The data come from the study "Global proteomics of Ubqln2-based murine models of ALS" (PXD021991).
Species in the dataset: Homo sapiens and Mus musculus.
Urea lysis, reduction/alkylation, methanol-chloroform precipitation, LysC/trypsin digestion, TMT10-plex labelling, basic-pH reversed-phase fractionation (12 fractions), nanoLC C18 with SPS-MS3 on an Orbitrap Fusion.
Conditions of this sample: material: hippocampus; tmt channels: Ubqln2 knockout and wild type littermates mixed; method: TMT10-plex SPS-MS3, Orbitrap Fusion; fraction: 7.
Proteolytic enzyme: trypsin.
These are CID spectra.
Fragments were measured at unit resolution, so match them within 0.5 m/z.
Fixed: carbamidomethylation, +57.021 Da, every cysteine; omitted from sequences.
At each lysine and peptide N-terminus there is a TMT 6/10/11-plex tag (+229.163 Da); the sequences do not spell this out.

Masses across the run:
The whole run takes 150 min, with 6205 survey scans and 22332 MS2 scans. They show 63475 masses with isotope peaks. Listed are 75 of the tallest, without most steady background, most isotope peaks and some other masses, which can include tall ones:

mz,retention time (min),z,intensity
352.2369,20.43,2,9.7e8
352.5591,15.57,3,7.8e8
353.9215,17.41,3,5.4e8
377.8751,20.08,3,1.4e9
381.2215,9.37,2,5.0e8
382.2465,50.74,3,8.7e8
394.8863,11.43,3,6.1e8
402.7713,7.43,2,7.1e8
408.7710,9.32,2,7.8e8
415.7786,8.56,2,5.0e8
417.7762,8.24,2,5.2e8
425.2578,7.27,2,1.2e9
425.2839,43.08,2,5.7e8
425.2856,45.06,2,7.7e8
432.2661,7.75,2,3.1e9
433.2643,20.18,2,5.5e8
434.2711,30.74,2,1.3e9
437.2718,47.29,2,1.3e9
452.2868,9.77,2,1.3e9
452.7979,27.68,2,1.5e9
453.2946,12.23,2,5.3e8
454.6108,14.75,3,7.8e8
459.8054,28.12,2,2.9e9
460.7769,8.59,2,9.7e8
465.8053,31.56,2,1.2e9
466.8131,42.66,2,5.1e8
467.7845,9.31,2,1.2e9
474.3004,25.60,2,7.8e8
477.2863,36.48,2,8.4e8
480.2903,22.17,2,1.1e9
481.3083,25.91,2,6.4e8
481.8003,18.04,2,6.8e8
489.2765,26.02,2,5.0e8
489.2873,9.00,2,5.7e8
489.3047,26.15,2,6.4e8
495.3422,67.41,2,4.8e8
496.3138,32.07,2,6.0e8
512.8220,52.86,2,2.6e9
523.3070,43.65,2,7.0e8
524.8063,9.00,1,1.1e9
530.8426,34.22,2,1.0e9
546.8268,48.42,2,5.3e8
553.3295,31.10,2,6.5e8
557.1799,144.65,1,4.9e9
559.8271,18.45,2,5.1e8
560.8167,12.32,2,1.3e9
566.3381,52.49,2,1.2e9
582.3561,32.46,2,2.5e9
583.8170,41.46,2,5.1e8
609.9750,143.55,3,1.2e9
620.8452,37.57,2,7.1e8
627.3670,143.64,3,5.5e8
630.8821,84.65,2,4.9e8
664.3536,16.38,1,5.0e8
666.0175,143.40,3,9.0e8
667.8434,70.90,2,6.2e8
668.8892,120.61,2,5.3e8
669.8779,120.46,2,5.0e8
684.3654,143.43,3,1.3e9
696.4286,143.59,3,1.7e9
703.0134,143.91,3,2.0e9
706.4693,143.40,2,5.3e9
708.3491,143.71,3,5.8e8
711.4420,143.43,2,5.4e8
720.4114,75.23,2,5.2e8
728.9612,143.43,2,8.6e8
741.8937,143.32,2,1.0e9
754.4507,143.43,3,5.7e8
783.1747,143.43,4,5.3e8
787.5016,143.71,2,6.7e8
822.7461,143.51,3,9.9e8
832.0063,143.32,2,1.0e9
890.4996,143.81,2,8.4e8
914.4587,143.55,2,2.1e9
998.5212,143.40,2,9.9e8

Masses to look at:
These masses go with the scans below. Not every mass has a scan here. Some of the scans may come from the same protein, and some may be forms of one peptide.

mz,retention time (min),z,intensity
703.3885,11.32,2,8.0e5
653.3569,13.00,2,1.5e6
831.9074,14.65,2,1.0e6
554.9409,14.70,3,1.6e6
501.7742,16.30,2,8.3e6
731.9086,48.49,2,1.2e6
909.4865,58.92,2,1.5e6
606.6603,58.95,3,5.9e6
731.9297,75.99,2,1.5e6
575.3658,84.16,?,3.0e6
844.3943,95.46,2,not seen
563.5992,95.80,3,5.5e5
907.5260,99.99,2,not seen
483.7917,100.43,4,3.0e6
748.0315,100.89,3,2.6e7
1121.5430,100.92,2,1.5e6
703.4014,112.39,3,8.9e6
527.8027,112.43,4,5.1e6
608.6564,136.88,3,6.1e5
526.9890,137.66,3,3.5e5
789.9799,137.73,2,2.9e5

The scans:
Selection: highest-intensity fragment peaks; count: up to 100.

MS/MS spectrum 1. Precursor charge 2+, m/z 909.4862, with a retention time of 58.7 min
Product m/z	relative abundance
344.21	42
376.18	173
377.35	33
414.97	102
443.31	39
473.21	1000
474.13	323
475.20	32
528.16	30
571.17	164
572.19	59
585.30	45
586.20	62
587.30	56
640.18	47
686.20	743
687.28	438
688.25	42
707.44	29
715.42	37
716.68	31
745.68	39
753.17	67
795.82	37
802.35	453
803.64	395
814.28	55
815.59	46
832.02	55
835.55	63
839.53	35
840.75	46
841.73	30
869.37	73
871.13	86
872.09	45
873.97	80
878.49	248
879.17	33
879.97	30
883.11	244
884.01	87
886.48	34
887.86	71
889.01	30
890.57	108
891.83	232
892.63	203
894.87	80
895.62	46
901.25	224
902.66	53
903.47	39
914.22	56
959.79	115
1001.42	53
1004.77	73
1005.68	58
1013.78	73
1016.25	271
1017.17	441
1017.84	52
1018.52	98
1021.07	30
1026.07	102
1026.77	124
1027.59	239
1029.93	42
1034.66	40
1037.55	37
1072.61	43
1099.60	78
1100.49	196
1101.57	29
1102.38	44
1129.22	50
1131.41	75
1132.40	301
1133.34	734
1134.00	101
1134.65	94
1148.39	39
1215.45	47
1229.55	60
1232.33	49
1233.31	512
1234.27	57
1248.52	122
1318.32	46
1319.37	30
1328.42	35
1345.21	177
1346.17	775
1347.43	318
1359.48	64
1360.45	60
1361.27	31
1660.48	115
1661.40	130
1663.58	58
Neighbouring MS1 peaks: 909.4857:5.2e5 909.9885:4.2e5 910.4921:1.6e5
Fragment assignments:
* 376.18 = y(1)
* 473.21 = y(2)
* 586.20 = y(3)
* 802.35 = y(5)
* 1132.40 = y(9)
* 571.17 = b(3)
* 686.20 = b(4)
* 814.28 = b(6)
* 901.25 = b(7)
* 1016.25 = b(8)
* 1232.33 = b(10)
* 1229.55 = y(10)-18
* 1215.45 = b(10)-17
* 1328.42 = b(11)-17
* 377.35 = y(1) 13C
* 474.13 = y(2) 13C
* 572.19 = b(3) 13C
* 687.28 = b(4) 13C
Suggested sequence: NVQDGASDSEIPK [0.99]
Protein: Katanin p60 ATPase-containing subunit A-like 1 (Katnal1, Q8K0T4)

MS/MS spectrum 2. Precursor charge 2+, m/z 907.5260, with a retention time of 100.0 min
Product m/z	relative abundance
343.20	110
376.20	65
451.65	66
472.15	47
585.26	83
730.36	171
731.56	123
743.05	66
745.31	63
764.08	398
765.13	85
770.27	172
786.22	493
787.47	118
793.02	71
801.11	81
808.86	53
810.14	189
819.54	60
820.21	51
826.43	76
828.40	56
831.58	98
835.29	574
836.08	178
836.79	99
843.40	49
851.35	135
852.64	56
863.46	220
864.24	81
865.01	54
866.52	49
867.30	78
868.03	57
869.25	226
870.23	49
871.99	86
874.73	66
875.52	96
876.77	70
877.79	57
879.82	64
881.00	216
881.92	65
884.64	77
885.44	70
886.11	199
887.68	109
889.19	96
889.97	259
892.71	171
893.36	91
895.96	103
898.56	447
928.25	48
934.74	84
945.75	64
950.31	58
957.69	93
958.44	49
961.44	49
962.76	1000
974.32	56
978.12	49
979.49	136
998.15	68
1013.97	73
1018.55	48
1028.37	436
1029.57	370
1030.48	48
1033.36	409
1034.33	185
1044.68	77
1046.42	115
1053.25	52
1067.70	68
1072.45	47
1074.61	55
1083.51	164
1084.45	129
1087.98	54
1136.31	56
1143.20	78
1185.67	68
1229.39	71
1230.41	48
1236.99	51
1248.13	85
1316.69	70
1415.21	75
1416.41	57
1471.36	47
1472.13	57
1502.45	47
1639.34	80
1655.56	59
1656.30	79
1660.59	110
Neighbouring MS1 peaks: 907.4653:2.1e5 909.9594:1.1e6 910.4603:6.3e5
Fragment assignments:
* 376.20 = y(1)
* 730.36 = y(4)
* 831.58 = y(5)
* 1229.39 = y(10)
* 343.20 = b(1)
* 472.15 = b(2)
* 585.26 = b(3)
* 770.27 = b(6)
* 869.25 = b(7)
* 928.25 = y(6)-17
* 851.35 = b(7)-18
* 898.56 = prec-18^2+
* 870.23 = b(7) 13C
* 1230.41 = y(10) 13C
Suggested sequence: LELGGAVNTPQEK [0.90]
Protein: BBSome complex member BBS7 (Bbs7, Q8K2G4)

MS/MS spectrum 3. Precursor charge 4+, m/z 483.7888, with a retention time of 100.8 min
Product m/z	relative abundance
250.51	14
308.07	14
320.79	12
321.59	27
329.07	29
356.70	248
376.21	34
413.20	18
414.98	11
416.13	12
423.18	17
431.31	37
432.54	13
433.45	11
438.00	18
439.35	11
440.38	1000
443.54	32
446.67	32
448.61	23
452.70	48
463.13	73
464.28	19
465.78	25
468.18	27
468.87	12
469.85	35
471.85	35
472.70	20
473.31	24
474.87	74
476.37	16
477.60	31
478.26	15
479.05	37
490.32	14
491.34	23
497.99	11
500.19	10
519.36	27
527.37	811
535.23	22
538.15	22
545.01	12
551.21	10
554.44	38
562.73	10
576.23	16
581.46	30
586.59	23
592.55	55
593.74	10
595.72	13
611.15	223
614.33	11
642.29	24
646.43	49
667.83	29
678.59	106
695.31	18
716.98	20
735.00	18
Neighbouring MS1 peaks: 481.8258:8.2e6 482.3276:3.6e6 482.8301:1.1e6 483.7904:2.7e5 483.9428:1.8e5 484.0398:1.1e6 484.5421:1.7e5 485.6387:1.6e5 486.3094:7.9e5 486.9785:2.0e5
Fragment assignments:
* 329.07 = y(3)
* 440.38 = y(8)^2+
* 554.44 = y(10)^2+
* 527.37 = b(7)^2+
* 356.70 = b(4)^2+ or y(6)^2+
* 611.15 = y(11)^2+ or b(9)^2+
Suggested sequence: NRPDIIDPAILRPGR [0.90]
Protein: Transitional endoplasmic reticulum ATPase (Vcp, Q01853) (or a close relative)

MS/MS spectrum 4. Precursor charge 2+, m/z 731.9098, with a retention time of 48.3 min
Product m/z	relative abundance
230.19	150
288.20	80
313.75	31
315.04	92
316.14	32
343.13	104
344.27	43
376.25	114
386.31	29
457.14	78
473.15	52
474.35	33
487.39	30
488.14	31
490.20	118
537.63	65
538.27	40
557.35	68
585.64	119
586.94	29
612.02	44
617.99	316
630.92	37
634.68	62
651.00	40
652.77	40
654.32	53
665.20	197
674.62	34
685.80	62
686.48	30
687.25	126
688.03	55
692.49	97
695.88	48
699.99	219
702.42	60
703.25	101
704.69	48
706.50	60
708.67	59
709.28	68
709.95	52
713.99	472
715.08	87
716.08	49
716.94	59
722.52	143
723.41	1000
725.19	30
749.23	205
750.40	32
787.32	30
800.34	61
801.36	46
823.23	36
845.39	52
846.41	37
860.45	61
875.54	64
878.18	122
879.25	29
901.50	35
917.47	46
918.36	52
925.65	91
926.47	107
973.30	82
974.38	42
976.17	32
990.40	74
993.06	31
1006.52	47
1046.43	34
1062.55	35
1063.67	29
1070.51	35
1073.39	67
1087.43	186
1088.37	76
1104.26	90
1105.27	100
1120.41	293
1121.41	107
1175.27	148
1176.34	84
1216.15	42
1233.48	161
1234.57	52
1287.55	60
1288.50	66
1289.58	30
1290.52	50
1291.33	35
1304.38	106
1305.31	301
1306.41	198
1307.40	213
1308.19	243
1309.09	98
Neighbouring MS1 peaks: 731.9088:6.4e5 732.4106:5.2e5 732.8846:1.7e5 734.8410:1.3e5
Fragment assignments:
* 376.25 = y(1)
* 490.20 = y(2)
* 617.99 = y(3)
* 749.23 = y(4)
* 878.18 = y(5)
* 1006.52 = y(6)
* 1120.41 = y(7)
* 343.13 = b(1)
* 457.14 = b(2)
* 713.99 = b(4)
* 845.39 = b(5)
* 973.30 = b(6)
* 1087.43 = b(7)
* 473.15 = y(2)-17
* 1070.51 = b(7)-17
* 315.04 = a(1)
* 557.35 = a(3)
* 715.08 = b(4) 13C
* 750.40 = y(4) 13C
* 879.25 = y(5) 13C
* 974.38 = b(6) 13C
* 1088.37 = b(7) 13C
* 1121.41 = y(7) 13C
Suggested sequence: LNQEMQNK [0.90] or INQEMQNK [0.10]
Leucine and isoleucine cannot be told apart here.
Protein: BBSome complex member BBS7 (Bbs7, Q8K2G4)

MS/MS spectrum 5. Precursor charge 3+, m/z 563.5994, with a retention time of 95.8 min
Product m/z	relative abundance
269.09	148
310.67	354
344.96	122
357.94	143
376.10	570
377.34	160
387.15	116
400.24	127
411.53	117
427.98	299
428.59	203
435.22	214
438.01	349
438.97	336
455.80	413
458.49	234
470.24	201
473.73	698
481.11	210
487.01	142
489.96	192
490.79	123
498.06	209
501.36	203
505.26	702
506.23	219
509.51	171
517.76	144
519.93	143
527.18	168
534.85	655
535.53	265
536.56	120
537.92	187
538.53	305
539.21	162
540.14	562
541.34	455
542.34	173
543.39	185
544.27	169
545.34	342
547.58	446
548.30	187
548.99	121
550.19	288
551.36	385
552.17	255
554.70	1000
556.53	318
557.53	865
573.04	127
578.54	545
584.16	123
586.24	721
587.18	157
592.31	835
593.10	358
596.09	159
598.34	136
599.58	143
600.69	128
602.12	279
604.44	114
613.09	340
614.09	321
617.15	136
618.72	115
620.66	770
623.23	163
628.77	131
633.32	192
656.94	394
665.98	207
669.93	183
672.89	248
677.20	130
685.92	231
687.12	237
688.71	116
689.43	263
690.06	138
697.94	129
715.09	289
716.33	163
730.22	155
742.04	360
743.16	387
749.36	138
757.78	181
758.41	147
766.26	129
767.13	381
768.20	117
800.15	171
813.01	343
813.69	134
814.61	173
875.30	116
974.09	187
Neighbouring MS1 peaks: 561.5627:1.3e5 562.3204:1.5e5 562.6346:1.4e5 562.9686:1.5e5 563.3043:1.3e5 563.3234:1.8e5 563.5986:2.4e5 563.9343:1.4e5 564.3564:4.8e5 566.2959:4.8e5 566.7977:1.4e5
Fragment assignments:
* 498.06 = y(3)
* 613.09 = y(4)
* 742.04 = y(5)
* 813.01 = y(6)
* 487.01 = y(7)^2+
* 602.12 = b(3)
* 875.30 = b(5)
* 438.01 = b(5)^2+
* 473.73 = b(6)^2+
* 538.53 = b(7)^2+
* 677.20 = b(9)^2+
* 584.16 = b(3)-18
Suggested sequence: VICICAEDYCR via the M+1 peak [0.45]
Protein: VPS9 domain-containing protein 1 (Vps9d1, Q8C190), if the peptide is right

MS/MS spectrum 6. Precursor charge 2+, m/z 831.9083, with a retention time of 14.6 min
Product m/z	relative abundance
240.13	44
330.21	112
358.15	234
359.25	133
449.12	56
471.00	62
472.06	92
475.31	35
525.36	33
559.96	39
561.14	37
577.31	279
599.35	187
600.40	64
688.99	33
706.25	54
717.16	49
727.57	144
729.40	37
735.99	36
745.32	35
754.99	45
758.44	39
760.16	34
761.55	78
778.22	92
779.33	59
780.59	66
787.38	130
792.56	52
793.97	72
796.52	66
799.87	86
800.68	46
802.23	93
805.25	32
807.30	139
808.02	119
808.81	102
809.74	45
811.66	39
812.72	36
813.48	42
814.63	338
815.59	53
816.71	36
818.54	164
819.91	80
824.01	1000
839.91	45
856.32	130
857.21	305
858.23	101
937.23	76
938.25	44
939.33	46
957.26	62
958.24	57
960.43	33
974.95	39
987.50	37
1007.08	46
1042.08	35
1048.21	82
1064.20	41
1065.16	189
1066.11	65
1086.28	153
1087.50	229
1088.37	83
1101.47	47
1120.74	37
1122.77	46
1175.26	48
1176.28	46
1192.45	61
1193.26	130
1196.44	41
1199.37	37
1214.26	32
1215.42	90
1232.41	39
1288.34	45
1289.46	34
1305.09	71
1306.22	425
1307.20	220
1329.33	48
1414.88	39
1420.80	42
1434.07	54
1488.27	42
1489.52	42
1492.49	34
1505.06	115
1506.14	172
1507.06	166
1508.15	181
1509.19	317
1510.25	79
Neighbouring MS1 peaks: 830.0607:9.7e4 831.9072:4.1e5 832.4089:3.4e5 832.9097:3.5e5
Fragment assignments:
* 449.12 = y(3)
* 577.31 = y(4)
* 706.25 = y(5)
* 807.30 = y(6)
* 1192.45 = y(9)
* 358.15 = b(1)
* 599.35 = b(3)
* 727.57 = b(4)
* 856.32 = b(5)
* 939.33 = b(6)-18
* 1196.44 = b(8)-18
* 330.21 = a(1)
* 600.40 = b(3) 13C
Suggested sequence: QLQQETEQNCR [0.99]
Protein: Kinesin-like protein KIFC2 (Kifc2, O08672)

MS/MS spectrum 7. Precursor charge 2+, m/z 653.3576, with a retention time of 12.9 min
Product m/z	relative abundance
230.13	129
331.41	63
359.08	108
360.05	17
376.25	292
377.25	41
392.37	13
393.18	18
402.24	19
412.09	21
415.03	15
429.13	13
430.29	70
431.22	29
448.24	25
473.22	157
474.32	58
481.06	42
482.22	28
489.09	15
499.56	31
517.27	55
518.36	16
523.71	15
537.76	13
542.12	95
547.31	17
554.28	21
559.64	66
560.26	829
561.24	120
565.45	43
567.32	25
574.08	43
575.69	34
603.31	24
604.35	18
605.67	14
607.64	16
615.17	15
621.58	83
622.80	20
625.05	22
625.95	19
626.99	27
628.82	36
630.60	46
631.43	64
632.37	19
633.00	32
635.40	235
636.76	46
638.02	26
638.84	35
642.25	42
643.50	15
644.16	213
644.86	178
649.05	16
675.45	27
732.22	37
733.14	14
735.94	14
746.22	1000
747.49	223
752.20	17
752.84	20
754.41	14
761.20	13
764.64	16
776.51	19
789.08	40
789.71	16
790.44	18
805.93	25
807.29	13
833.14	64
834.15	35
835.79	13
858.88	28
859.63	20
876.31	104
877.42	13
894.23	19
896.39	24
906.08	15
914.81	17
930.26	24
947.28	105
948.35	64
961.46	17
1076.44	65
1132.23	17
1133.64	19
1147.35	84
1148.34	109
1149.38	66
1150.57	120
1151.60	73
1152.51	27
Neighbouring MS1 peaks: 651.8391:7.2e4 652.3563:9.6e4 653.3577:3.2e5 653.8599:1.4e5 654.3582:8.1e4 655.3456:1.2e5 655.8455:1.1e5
Fragment assignments:
* 376.25 = y(1)
* 473.22 = y(2)
* 560.26 = y(3)
* 732.22 = y(5)
* 876.31 = y(7)
* 947.28 = y(8)
* 359.08 = b(1)
* 517.27 = b(3)
* 574.08 = b(4)
* 746.22 = b(6)
* 833.14 = b(7)
* 412.09 = b(2)-18
* 644.16 = prec-18^2+
* 360.05 = b(1) 13C
* 377.25 = y(1) 13C
* 518.36 = b(3) 13C
* 561.24 = y(3) 13C
* 733.14 = y(5) 13C
* 834.15 = b(7) 13C
* 877.42 = y(7) 13C
* 948.35 = y(8) 13C
Suggested sequence: EASGGDSPK [0.99]
Protein: Forkhead box protein K2 (Foxk2, Q3UCQ1)

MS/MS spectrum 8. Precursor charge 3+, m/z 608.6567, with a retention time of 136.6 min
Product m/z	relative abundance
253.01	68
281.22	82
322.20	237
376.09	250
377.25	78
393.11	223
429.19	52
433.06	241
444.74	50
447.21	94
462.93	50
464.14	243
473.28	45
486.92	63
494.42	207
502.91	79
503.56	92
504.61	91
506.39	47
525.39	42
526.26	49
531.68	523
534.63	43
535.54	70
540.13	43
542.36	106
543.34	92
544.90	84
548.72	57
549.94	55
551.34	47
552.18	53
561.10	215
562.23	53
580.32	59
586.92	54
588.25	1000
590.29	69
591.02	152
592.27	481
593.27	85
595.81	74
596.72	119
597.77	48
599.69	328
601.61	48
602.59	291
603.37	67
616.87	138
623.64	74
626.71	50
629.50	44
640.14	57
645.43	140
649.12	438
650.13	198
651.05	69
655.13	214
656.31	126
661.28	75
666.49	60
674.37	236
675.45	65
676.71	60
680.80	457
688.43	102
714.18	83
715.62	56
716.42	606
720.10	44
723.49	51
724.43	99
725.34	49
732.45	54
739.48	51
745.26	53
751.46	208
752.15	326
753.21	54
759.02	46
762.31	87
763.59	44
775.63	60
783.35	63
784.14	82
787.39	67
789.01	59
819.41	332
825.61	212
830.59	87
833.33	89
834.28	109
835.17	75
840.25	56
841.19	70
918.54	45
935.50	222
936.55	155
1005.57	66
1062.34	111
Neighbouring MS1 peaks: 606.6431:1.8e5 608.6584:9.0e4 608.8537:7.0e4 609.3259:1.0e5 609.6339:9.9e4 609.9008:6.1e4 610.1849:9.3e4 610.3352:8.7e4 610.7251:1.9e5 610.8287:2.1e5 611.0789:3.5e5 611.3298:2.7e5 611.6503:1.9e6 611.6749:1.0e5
Fragment assignments:
* 322.20 = y(2)
* 393.11 = y(3)
* 464.14 = y(4)
* 592.27 = y(6)
* 649.12 = y(7)
* 762.31 = y(8)
* 918.54 = y(10)
* 1062.34 = b(8)
* 531.68 = b(8)^2+
* 588.25 = b(9)^2+
* 616.87 = b(10)^2+
* 645.43 = b(11)^2+
* 680.80 = b(12)^2+
* 716.42 = b(13)^2+
* 752.15 = b(14)^2+
* 825.61 = b(15)^2+
* 376.09 = y(3)-17
* 447.21 = y(4)-17
* 819.41 = y(9) or b(5)
* 377.25 = y(3)-17 13C
* 593.27 = y(6) 13C
* 650.13 = y(7) 13C
Suggested sequence: SMELESVGLGGAAAFR [0.99]
Protein: Rho GTPase-activating protein 33 (Arhgap33, Q80YF9)

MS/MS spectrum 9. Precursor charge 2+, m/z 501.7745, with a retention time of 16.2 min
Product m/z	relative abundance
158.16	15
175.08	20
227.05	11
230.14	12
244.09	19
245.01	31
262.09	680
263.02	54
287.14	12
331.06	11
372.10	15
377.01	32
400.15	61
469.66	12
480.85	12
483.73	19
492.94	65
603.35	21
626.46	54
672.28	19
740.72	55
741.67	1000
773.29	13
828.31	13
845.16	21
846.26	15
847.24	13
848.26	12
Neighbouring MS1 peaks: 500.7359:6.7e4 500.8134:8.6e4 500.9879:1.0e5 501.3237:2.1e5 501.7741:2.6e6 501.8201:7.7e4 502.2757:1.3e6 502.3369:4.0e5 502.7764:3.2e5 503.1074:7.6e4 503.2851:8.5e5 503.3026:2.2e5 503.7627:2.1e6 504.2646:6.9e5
Fragment assignments:
* 175.08 = y(1)
* 262.09 = y(2)
* 377.01 = y(3)
* 603.35 = y(5)
* 400.15 = b(2)
* 626.46 = b(4)
* 741.67 = b(5)
* 492.94 = prec-18^2+
Suggested sequence: GLPEDSR [0.95]
Protein: PHD finger protein 6 (Phf6, Q9D4J7) (or a close relative)

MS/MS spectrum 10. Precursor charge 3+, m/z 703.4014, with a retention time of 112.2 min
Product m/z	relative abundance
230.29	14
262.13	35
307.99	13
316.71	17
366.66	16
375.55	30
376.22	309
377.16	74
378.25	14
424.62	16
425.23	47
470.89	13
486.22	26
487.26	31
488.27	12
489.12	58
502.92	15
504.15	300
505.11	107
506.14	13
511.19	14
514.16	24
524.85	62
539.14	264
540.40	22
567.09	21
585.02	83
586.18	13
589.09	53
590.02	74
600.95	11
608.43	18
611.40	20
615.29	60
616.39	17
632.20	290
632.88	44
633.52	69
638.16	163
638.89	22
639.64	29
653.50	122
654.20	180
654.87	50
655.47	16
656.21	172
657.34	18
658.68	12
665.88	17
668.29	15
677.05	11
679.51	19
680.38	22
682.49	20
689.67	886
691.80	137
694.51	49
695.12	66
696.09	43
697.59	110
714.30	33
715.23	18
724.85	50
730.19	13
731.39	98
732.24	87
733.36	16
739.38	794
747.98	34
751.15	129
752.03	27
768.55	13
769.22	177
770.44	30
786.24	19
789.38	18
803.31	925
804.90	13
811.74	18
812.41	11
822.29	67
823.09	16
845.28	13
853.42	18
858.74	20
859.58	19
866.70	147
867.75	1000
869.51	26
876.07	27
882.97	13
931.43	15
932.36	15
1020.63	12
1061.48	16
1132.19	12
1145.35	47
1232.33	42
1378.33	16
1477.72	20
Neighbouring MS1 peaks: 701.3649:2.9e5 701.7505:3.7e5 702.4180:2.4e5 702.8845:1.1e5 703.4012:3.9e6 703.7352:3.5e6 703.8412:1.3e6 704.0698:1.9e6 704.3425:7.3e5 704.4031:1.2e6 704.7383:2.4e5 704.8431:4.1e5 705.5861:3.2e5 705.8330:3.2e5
Fragment assignments:
* 376.22 = y(1)
* 504.15 = y(2)
* 632.20 = y(3)
* 731.39 = y(4)
* 751.15 = y(12)^2+
* 489.12 = b(7)^2+
* 524.85 = b(8)^2+
* 654.20 = b(10)^2+
* 689.67 = b(11)^2+
* 739.38 = b(12)^2+
* 803.31 = b(13)^2+
* 866.70 = b(14)^2+
* 486.22 = y(2)-18
* 487.26 = y(2)-17
* 615.29 = y(3)-17
* 714.30 = y(4)-17
* 697.59 = prec-18^3+
* 377.16 = y(1) 13C
* 488.27 = y(2)-17 13C
* 505.11 = y(2) 13C
* 616.39 = y(3)-17 13C
* 715.23 = y(4)-17 13C
Suggested sequence: LQHAAQVAEEAVQQK [0.99]
Protein: Coiled-coil domain-containing protein 177 (Ccdc177, Q3UHB8)

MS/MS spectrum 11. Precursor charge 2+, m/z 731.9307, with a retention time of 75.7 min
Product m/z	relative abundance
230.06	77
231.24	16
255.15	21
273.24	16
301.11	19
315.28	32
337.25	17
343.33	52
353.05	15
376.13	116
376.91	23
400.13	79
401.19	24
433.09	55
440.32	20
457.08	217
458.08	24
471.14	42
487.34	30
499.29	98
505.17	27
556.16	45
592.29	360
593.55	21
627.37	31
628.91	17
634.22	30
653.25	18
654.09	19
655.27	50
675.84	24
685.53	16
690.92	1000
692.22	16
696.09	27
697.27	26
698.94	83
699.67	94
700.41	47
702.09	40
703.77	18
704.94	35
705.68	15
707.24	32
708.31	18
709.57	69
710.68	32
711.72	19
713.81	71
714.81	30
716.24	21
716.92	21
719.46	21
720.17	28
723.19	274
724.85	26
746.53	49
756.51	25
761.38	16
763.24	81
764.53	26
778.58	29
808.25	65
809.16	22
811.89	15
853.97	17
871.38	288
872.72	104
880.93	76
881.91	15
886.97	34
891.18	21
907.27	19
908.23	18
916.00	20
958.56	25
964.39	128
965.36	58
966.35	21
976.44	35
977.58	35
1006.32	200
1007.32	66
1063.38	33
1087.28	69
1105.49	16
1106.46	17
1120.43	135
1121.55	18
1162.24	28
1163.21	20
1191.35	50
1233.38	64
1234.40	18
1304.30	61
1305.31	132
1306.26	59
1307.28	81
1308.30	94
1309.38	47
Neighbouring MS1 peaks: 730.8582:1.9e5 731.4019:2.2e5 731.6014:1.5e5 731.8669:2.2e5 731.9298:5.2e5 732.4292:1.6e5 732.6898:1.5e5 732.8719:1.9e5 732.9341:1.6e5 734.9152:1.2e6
Fragment assignments:
* 376.13 = y(1)
* 505.17 = y(2)
* 592.29 = y(3)
* 707.24 = y(4)
* 808.25 = y(5)
* 964.39 = y(7)
* 1063.38 = y(8)
* 1120.43 = y(9)
* 400.13 = b(2)
* 499.29 = b(3)
* 556.16 = b(4)
* 655.27 = b(5)
* 871.38 = b(7)
* 958.56 = b(8)
* 471.14 = a(3)
* 401.19 = b(2) 13C
* 708.31 = y(4) 13C
* 809.16 = y(5) 13C
* 965.36 = y(7) 13C
* 1121.55 = y(9) 13C
Suggested sequence: LGVGVTDSEK [0.99]
Protein: Kinesin-like protein KIFC2 (Kifc2, O08672)

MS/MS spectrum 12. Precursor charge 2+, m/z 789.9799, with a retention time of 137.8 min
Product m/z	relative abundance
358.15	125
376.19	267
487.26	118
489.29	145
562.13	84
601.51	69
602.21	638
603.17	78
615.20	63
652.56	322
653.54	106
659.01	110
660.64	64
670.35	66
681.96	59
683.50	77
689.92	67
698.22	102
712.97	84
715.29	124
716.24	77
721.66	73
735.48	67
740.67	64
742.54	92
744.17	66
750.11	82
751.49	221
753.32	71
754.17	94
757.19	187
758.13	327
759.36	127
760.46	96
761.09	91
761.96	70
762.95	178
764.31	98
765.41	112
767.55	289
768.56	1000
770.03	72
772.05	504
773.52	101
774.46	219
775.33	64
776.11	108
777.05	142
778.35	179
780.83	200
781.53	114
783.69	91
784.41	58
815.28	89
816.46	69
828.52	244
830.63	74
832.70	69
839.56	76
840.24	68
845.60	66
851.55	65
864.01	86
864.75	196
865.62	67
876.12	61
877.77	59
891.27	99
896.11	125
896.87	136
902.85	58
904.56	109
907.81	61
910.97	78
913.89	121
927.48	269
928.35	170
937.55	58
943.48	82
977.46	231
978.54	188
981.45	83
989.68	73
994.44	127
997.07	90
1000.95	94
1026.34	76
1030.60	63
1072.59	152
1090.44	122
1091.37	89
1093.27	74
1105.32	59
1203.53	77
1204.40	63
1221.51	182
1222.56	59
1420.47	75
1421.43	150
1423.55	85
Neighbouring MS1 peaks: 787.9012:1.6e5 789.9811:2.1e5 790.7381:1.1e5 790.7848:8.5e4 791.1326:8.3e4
Fragment assignments:
* 376.19 = y(1)
* 489.29 = y(2)
* 652.56 = y(3)
* 751.49 = y(4)
* 864.75 = y(5)
* 977.46 = y(6)
* 1221.51 = y(8)
* 358.15 = b(1)
* 487.26 = b(2)
* 602.21 = b(3)
* 715.29 = b(4)
* 828.52 = b(5)
* 927.48 = b(6)
* 1090.44 = b(7)
* 698.22 = b(4)-17
* 1072.59 = b(7)-18
* 780.83 = prec-18^2+
* 603.17 = b(3) 13C
* 653.54 = y(3) 13C
* 865.62 = y(5) 13C
* 928.35 = b(6) 13C
* 1091.37 = b(7) 13C
* 1222.56 = y(8) 13C
Suggested sequence: QEDIIVYLK [0.99]
Protein: Transmembrane protein 192 (Tmem192, Q9CXT7)

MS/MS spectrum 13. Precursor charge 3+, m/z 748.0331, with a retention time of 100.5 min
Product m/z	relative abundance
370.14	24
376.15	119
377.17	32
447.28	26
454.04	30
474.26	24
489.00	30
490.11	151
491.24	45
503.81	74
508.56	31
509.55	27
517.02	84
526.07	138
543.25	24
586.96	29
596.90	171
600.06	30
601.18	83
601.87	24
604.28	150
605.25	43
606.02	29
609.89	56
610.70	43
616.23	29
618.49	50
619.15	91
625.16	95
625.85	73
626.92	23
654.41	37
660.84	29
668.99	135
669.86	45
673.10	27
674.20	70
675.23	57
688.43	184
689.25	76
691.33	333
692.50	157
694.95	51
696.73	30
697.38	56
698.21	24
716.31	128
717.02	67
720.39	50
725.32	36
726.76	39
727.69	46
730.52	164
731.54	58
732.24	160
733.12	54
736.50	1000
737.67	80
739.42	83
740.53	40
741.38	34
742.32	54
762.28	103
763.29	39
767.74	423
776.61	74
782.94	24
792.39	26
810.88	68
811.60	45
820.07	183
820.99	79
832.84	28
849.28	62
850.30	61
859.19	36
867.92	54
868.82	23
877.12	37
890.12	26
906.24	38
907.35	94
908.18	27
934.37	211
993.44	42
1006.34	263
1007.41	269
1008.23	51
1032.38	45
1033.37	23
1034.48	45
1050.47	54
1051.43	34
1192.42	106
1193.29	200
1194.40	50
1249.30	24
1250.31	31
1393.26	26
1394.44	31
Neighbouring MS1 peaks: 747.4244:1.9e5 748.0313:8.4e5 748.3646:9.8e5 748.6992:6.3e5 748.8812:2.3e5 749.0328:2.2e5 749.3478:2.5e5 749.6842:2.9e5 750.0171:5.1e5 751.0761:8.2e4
Fragment assignments:
* 376.15 = y(1)
* 490.11 = y(2)
* 604.28 = y(3)
* 691.33 = y(4)
* 762.28 = y(5)
* 849.28 = y(6)
* 993.44 = y(8)
* 1050.47 = y(9)
* 526.07 = y(9)^2+
* 619.15 = y(10)^2+
* 792.39 = b(5)
* 907.35 = b(6)
* 1006.34 = b(7)
* 1192.42 = b(8)
* 596.90 = b(8)^2+
* 625.16 = b(9)^2+
* 668.99 = b(10)^2+
* 820.07 = b(14)^2+
* 934.37 = b(16)^2+
* 688.43 = b(11)-18^2+
* 767.74 = b(13)-18^2+
* 732.24 = b(12)-18^2+ or b(12)-17^2+
* 377.17 = y(1) 13C
* 605.25 = y(3) 13C
* 692.50 = y(4) 13C
* 763.29 = y(5) 13C
* 908.18 = b(6) 13C
* 1051.43 = y(9) 13C
Suggested sequence: SSDSWDVWGSGSASNNK [0.99]
Protein: ADP-ribosylation factor GTPase-activating protein 1 (Arfgap1, Q9EPJ9)

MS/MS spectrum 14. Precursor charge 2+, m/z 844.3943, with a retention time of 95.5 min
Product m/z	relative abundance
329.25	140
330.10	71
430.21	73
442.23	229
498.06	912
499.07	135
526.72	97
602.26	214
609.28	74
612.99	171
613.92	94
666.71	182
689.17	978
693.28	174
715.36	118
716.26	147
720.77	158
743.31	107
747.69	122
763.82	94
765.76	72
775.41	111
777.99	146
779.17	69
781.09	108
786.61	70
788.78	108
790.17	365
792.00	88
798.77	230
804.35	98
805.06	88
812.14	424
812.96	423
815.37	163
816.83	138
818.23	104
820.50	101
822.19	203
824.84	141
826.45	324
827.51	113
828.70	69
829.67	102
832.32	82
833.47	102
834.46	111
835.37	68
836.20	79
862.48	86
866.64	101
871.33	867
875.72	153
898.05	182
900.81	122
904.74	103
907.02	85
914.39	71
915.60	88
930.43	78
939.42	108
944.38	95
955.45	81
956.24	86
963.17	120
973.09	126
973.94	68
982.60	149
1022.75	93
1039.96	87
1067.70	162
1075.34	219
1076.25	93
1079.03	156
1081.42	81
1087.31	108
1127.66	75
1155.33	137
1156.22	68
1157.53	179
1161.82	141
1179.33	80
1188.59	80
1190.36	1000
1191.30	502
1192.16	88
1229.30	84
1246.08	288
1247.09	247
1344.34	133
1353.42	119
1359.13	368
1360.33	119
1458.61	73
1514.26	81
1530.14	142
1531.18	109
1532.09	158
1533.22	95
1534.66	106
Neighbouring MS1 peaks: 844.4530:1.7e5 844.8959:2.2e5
Fragment assignments:
* 498.06 = y(3)
* 612.99 = y(4)
* 973.09 = y(7)
* 1246.08 = y(9)
* 1359.13 = y(10)
* 442.23 = b(2)
* 602.26 = b(3)
* 715.36 = b(4)
* 1075.34 = b(7)
* 1190.36 = b(8)
* 1353.42 = b(9)
* 499.07 = y(3) 13C
* 973.94 = y(7) 13C
* 1076.25 = b(7) 13C
* 1191.30 = b(8) 13C
* 1247.09 = y(9) 13C
Suggested sequence: VICICAEDYCR [0.99]
Protein: VPS9 domain-containing protein 1 (Vps9d1, Q8C190)

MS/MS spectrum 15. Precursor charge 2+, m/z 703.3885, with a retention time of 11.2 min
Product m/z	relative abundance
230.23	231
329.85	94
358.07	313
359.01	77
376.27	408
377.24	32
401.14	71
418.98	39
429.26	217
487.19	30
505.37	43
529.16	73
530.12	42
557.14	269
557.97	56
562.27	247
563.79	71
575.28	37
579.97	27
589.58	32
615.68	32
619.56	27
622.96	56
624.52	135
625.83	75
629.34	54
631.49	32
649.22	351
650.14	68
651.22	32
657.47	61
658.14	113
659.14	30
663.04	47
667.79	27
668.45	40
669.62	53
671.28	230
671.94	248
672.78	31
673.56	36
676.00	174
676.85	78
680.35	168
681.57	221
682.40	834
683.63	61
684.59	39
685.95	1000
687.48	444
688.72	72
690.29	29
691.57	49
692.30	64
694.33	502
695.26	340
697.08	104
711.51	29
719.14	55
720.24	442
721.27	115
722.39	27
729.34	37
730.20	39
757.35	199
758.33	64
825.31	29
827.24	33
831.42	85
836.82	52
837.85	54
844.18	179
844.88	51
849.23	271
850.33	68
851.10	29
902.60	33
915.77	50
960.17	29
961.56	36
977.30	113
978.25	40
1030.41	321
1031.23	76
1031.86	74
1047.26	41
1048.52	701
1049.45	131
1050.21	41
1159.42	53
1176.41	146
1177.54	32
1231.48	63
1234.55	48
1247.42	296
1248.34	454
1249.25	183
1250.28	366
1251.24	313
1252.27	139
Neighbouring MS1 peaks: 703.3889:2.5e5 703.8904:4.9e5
Fragment assignments:
* 376.27 = y(1)
* 505.37 = y(2)
* 562.27 = y(3)
* 649.22 = y(4)
* 720.24 = y(5)
* 849.23 = y(6)
* 977.30 = y(7)
* 1048.52 = y(8)
* 358.07 = b(1)
* 429.26 = b(2)
* 557.14 = b(3)
* 757.35 = b(5)
* 844.18 = b(6)
* 1030.41 = b(8)
* 487.19 = y(2)-18
* 831.42 = y(6)-18
* 827.24 = b(6)-17
* 401.14 = a(2)
* 529.16 = a(3)
* 694.33 = prec-18^2+
* 359.01 = b(1) 13C
* 377.24 = y(1) 13C
* 557.97 = b(3) 13C
* 650.14 = y(4) 13C
* 721.27 = y(5) 13C
* 758.33 = b(5) 13C
* 850.33 = y(6) 13C
* 978.25 = y(7) 13C
* 1031.23 = b(8) 13C
* 1049.45 = y(8) 13C
Suggested sequence: QAQEASGEK [0.99]
Protein: Leiomodin-1 (Lmod1, Q8BVA4)

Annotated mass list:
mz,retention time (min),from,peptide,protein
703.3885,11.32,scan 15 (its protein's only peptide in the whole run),QAQEASGEK,Lmod1 (rests on one peptide)
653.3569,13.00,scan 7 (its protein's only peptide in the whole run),EASGGDSPK,Foxk2 (rests on one peptide)
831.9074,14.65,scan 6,QLQQETEQNCR,Kifc2
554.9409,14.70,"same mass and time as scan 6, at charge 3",QLQQETEQNCR,Kifc2
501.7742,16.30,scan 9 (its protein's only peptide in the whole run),GLPEDSR,Phf6 (or a close relative) (rests on one peptide)
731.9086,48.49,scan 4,LNQEMQNK,Bbs7
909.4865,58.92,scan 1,NVQDGASDSEIPK,Katnal1
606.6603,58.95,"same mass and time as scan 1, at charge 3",NVQDGASDSEIPK,Katnal1
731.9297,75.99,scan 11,LGVGVTDSEK,Kifc2
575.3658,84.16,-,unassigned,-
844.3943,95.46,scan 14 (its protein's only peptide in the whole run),VICICAEDYCR,Vps9d1 (rests on one peptide)
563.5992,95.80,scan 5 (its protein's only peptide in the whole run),VICICAEDYCR via the M+1 peak (only a guess),"Vps9d1, if the peptide is right (rests on one peptide)"
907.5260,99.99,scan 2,LELGGAVNTPQEK,Bbs7
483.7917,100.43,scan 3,NRPDIIDPAILRPGR,Vcp (or a close relative)
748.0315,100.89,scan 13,SSDSWDVWGSGSASNNK,Arfgap1
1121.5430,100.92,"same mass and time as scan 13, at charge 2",SSDSWDVWGSGSASNNK,Arfgap1
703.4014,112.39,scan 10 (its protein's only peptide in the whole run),LQHAAQVAEEAVQQK,Ccdc177 (rests on one peptide)
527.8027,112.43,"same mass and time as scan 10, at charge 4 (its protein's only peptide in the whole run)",LQHAAQVAEEAVQQK,Ccdc177 (rests on one peptide)
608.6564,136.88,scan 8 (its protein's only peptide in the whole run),SMELESVGLGGAAAFR,Arhgap33 (rests on one peptide)
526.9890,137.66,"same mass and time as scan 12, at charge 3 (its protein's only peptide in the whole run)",QEDIIVYLK,Tmem192 (rests on one peptide)
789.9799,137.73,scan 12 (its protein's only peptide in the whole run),QEDIIVYLK,Tmem192 (rests on one peptide)

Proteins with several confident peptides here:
- Scans 2 and 4: 2 peptides of BBSome complex member BBS7 (Bbs7, Q8K2G4). These scans cover residues 69-81 and 334-341 of its 715 residues.
- Scans 6 and 11: 2 peptides of Kinesin-like protein KIFC2 (Kifc2, O08672). These scans cover residues 225-234 and 313-323 of its 792 residues.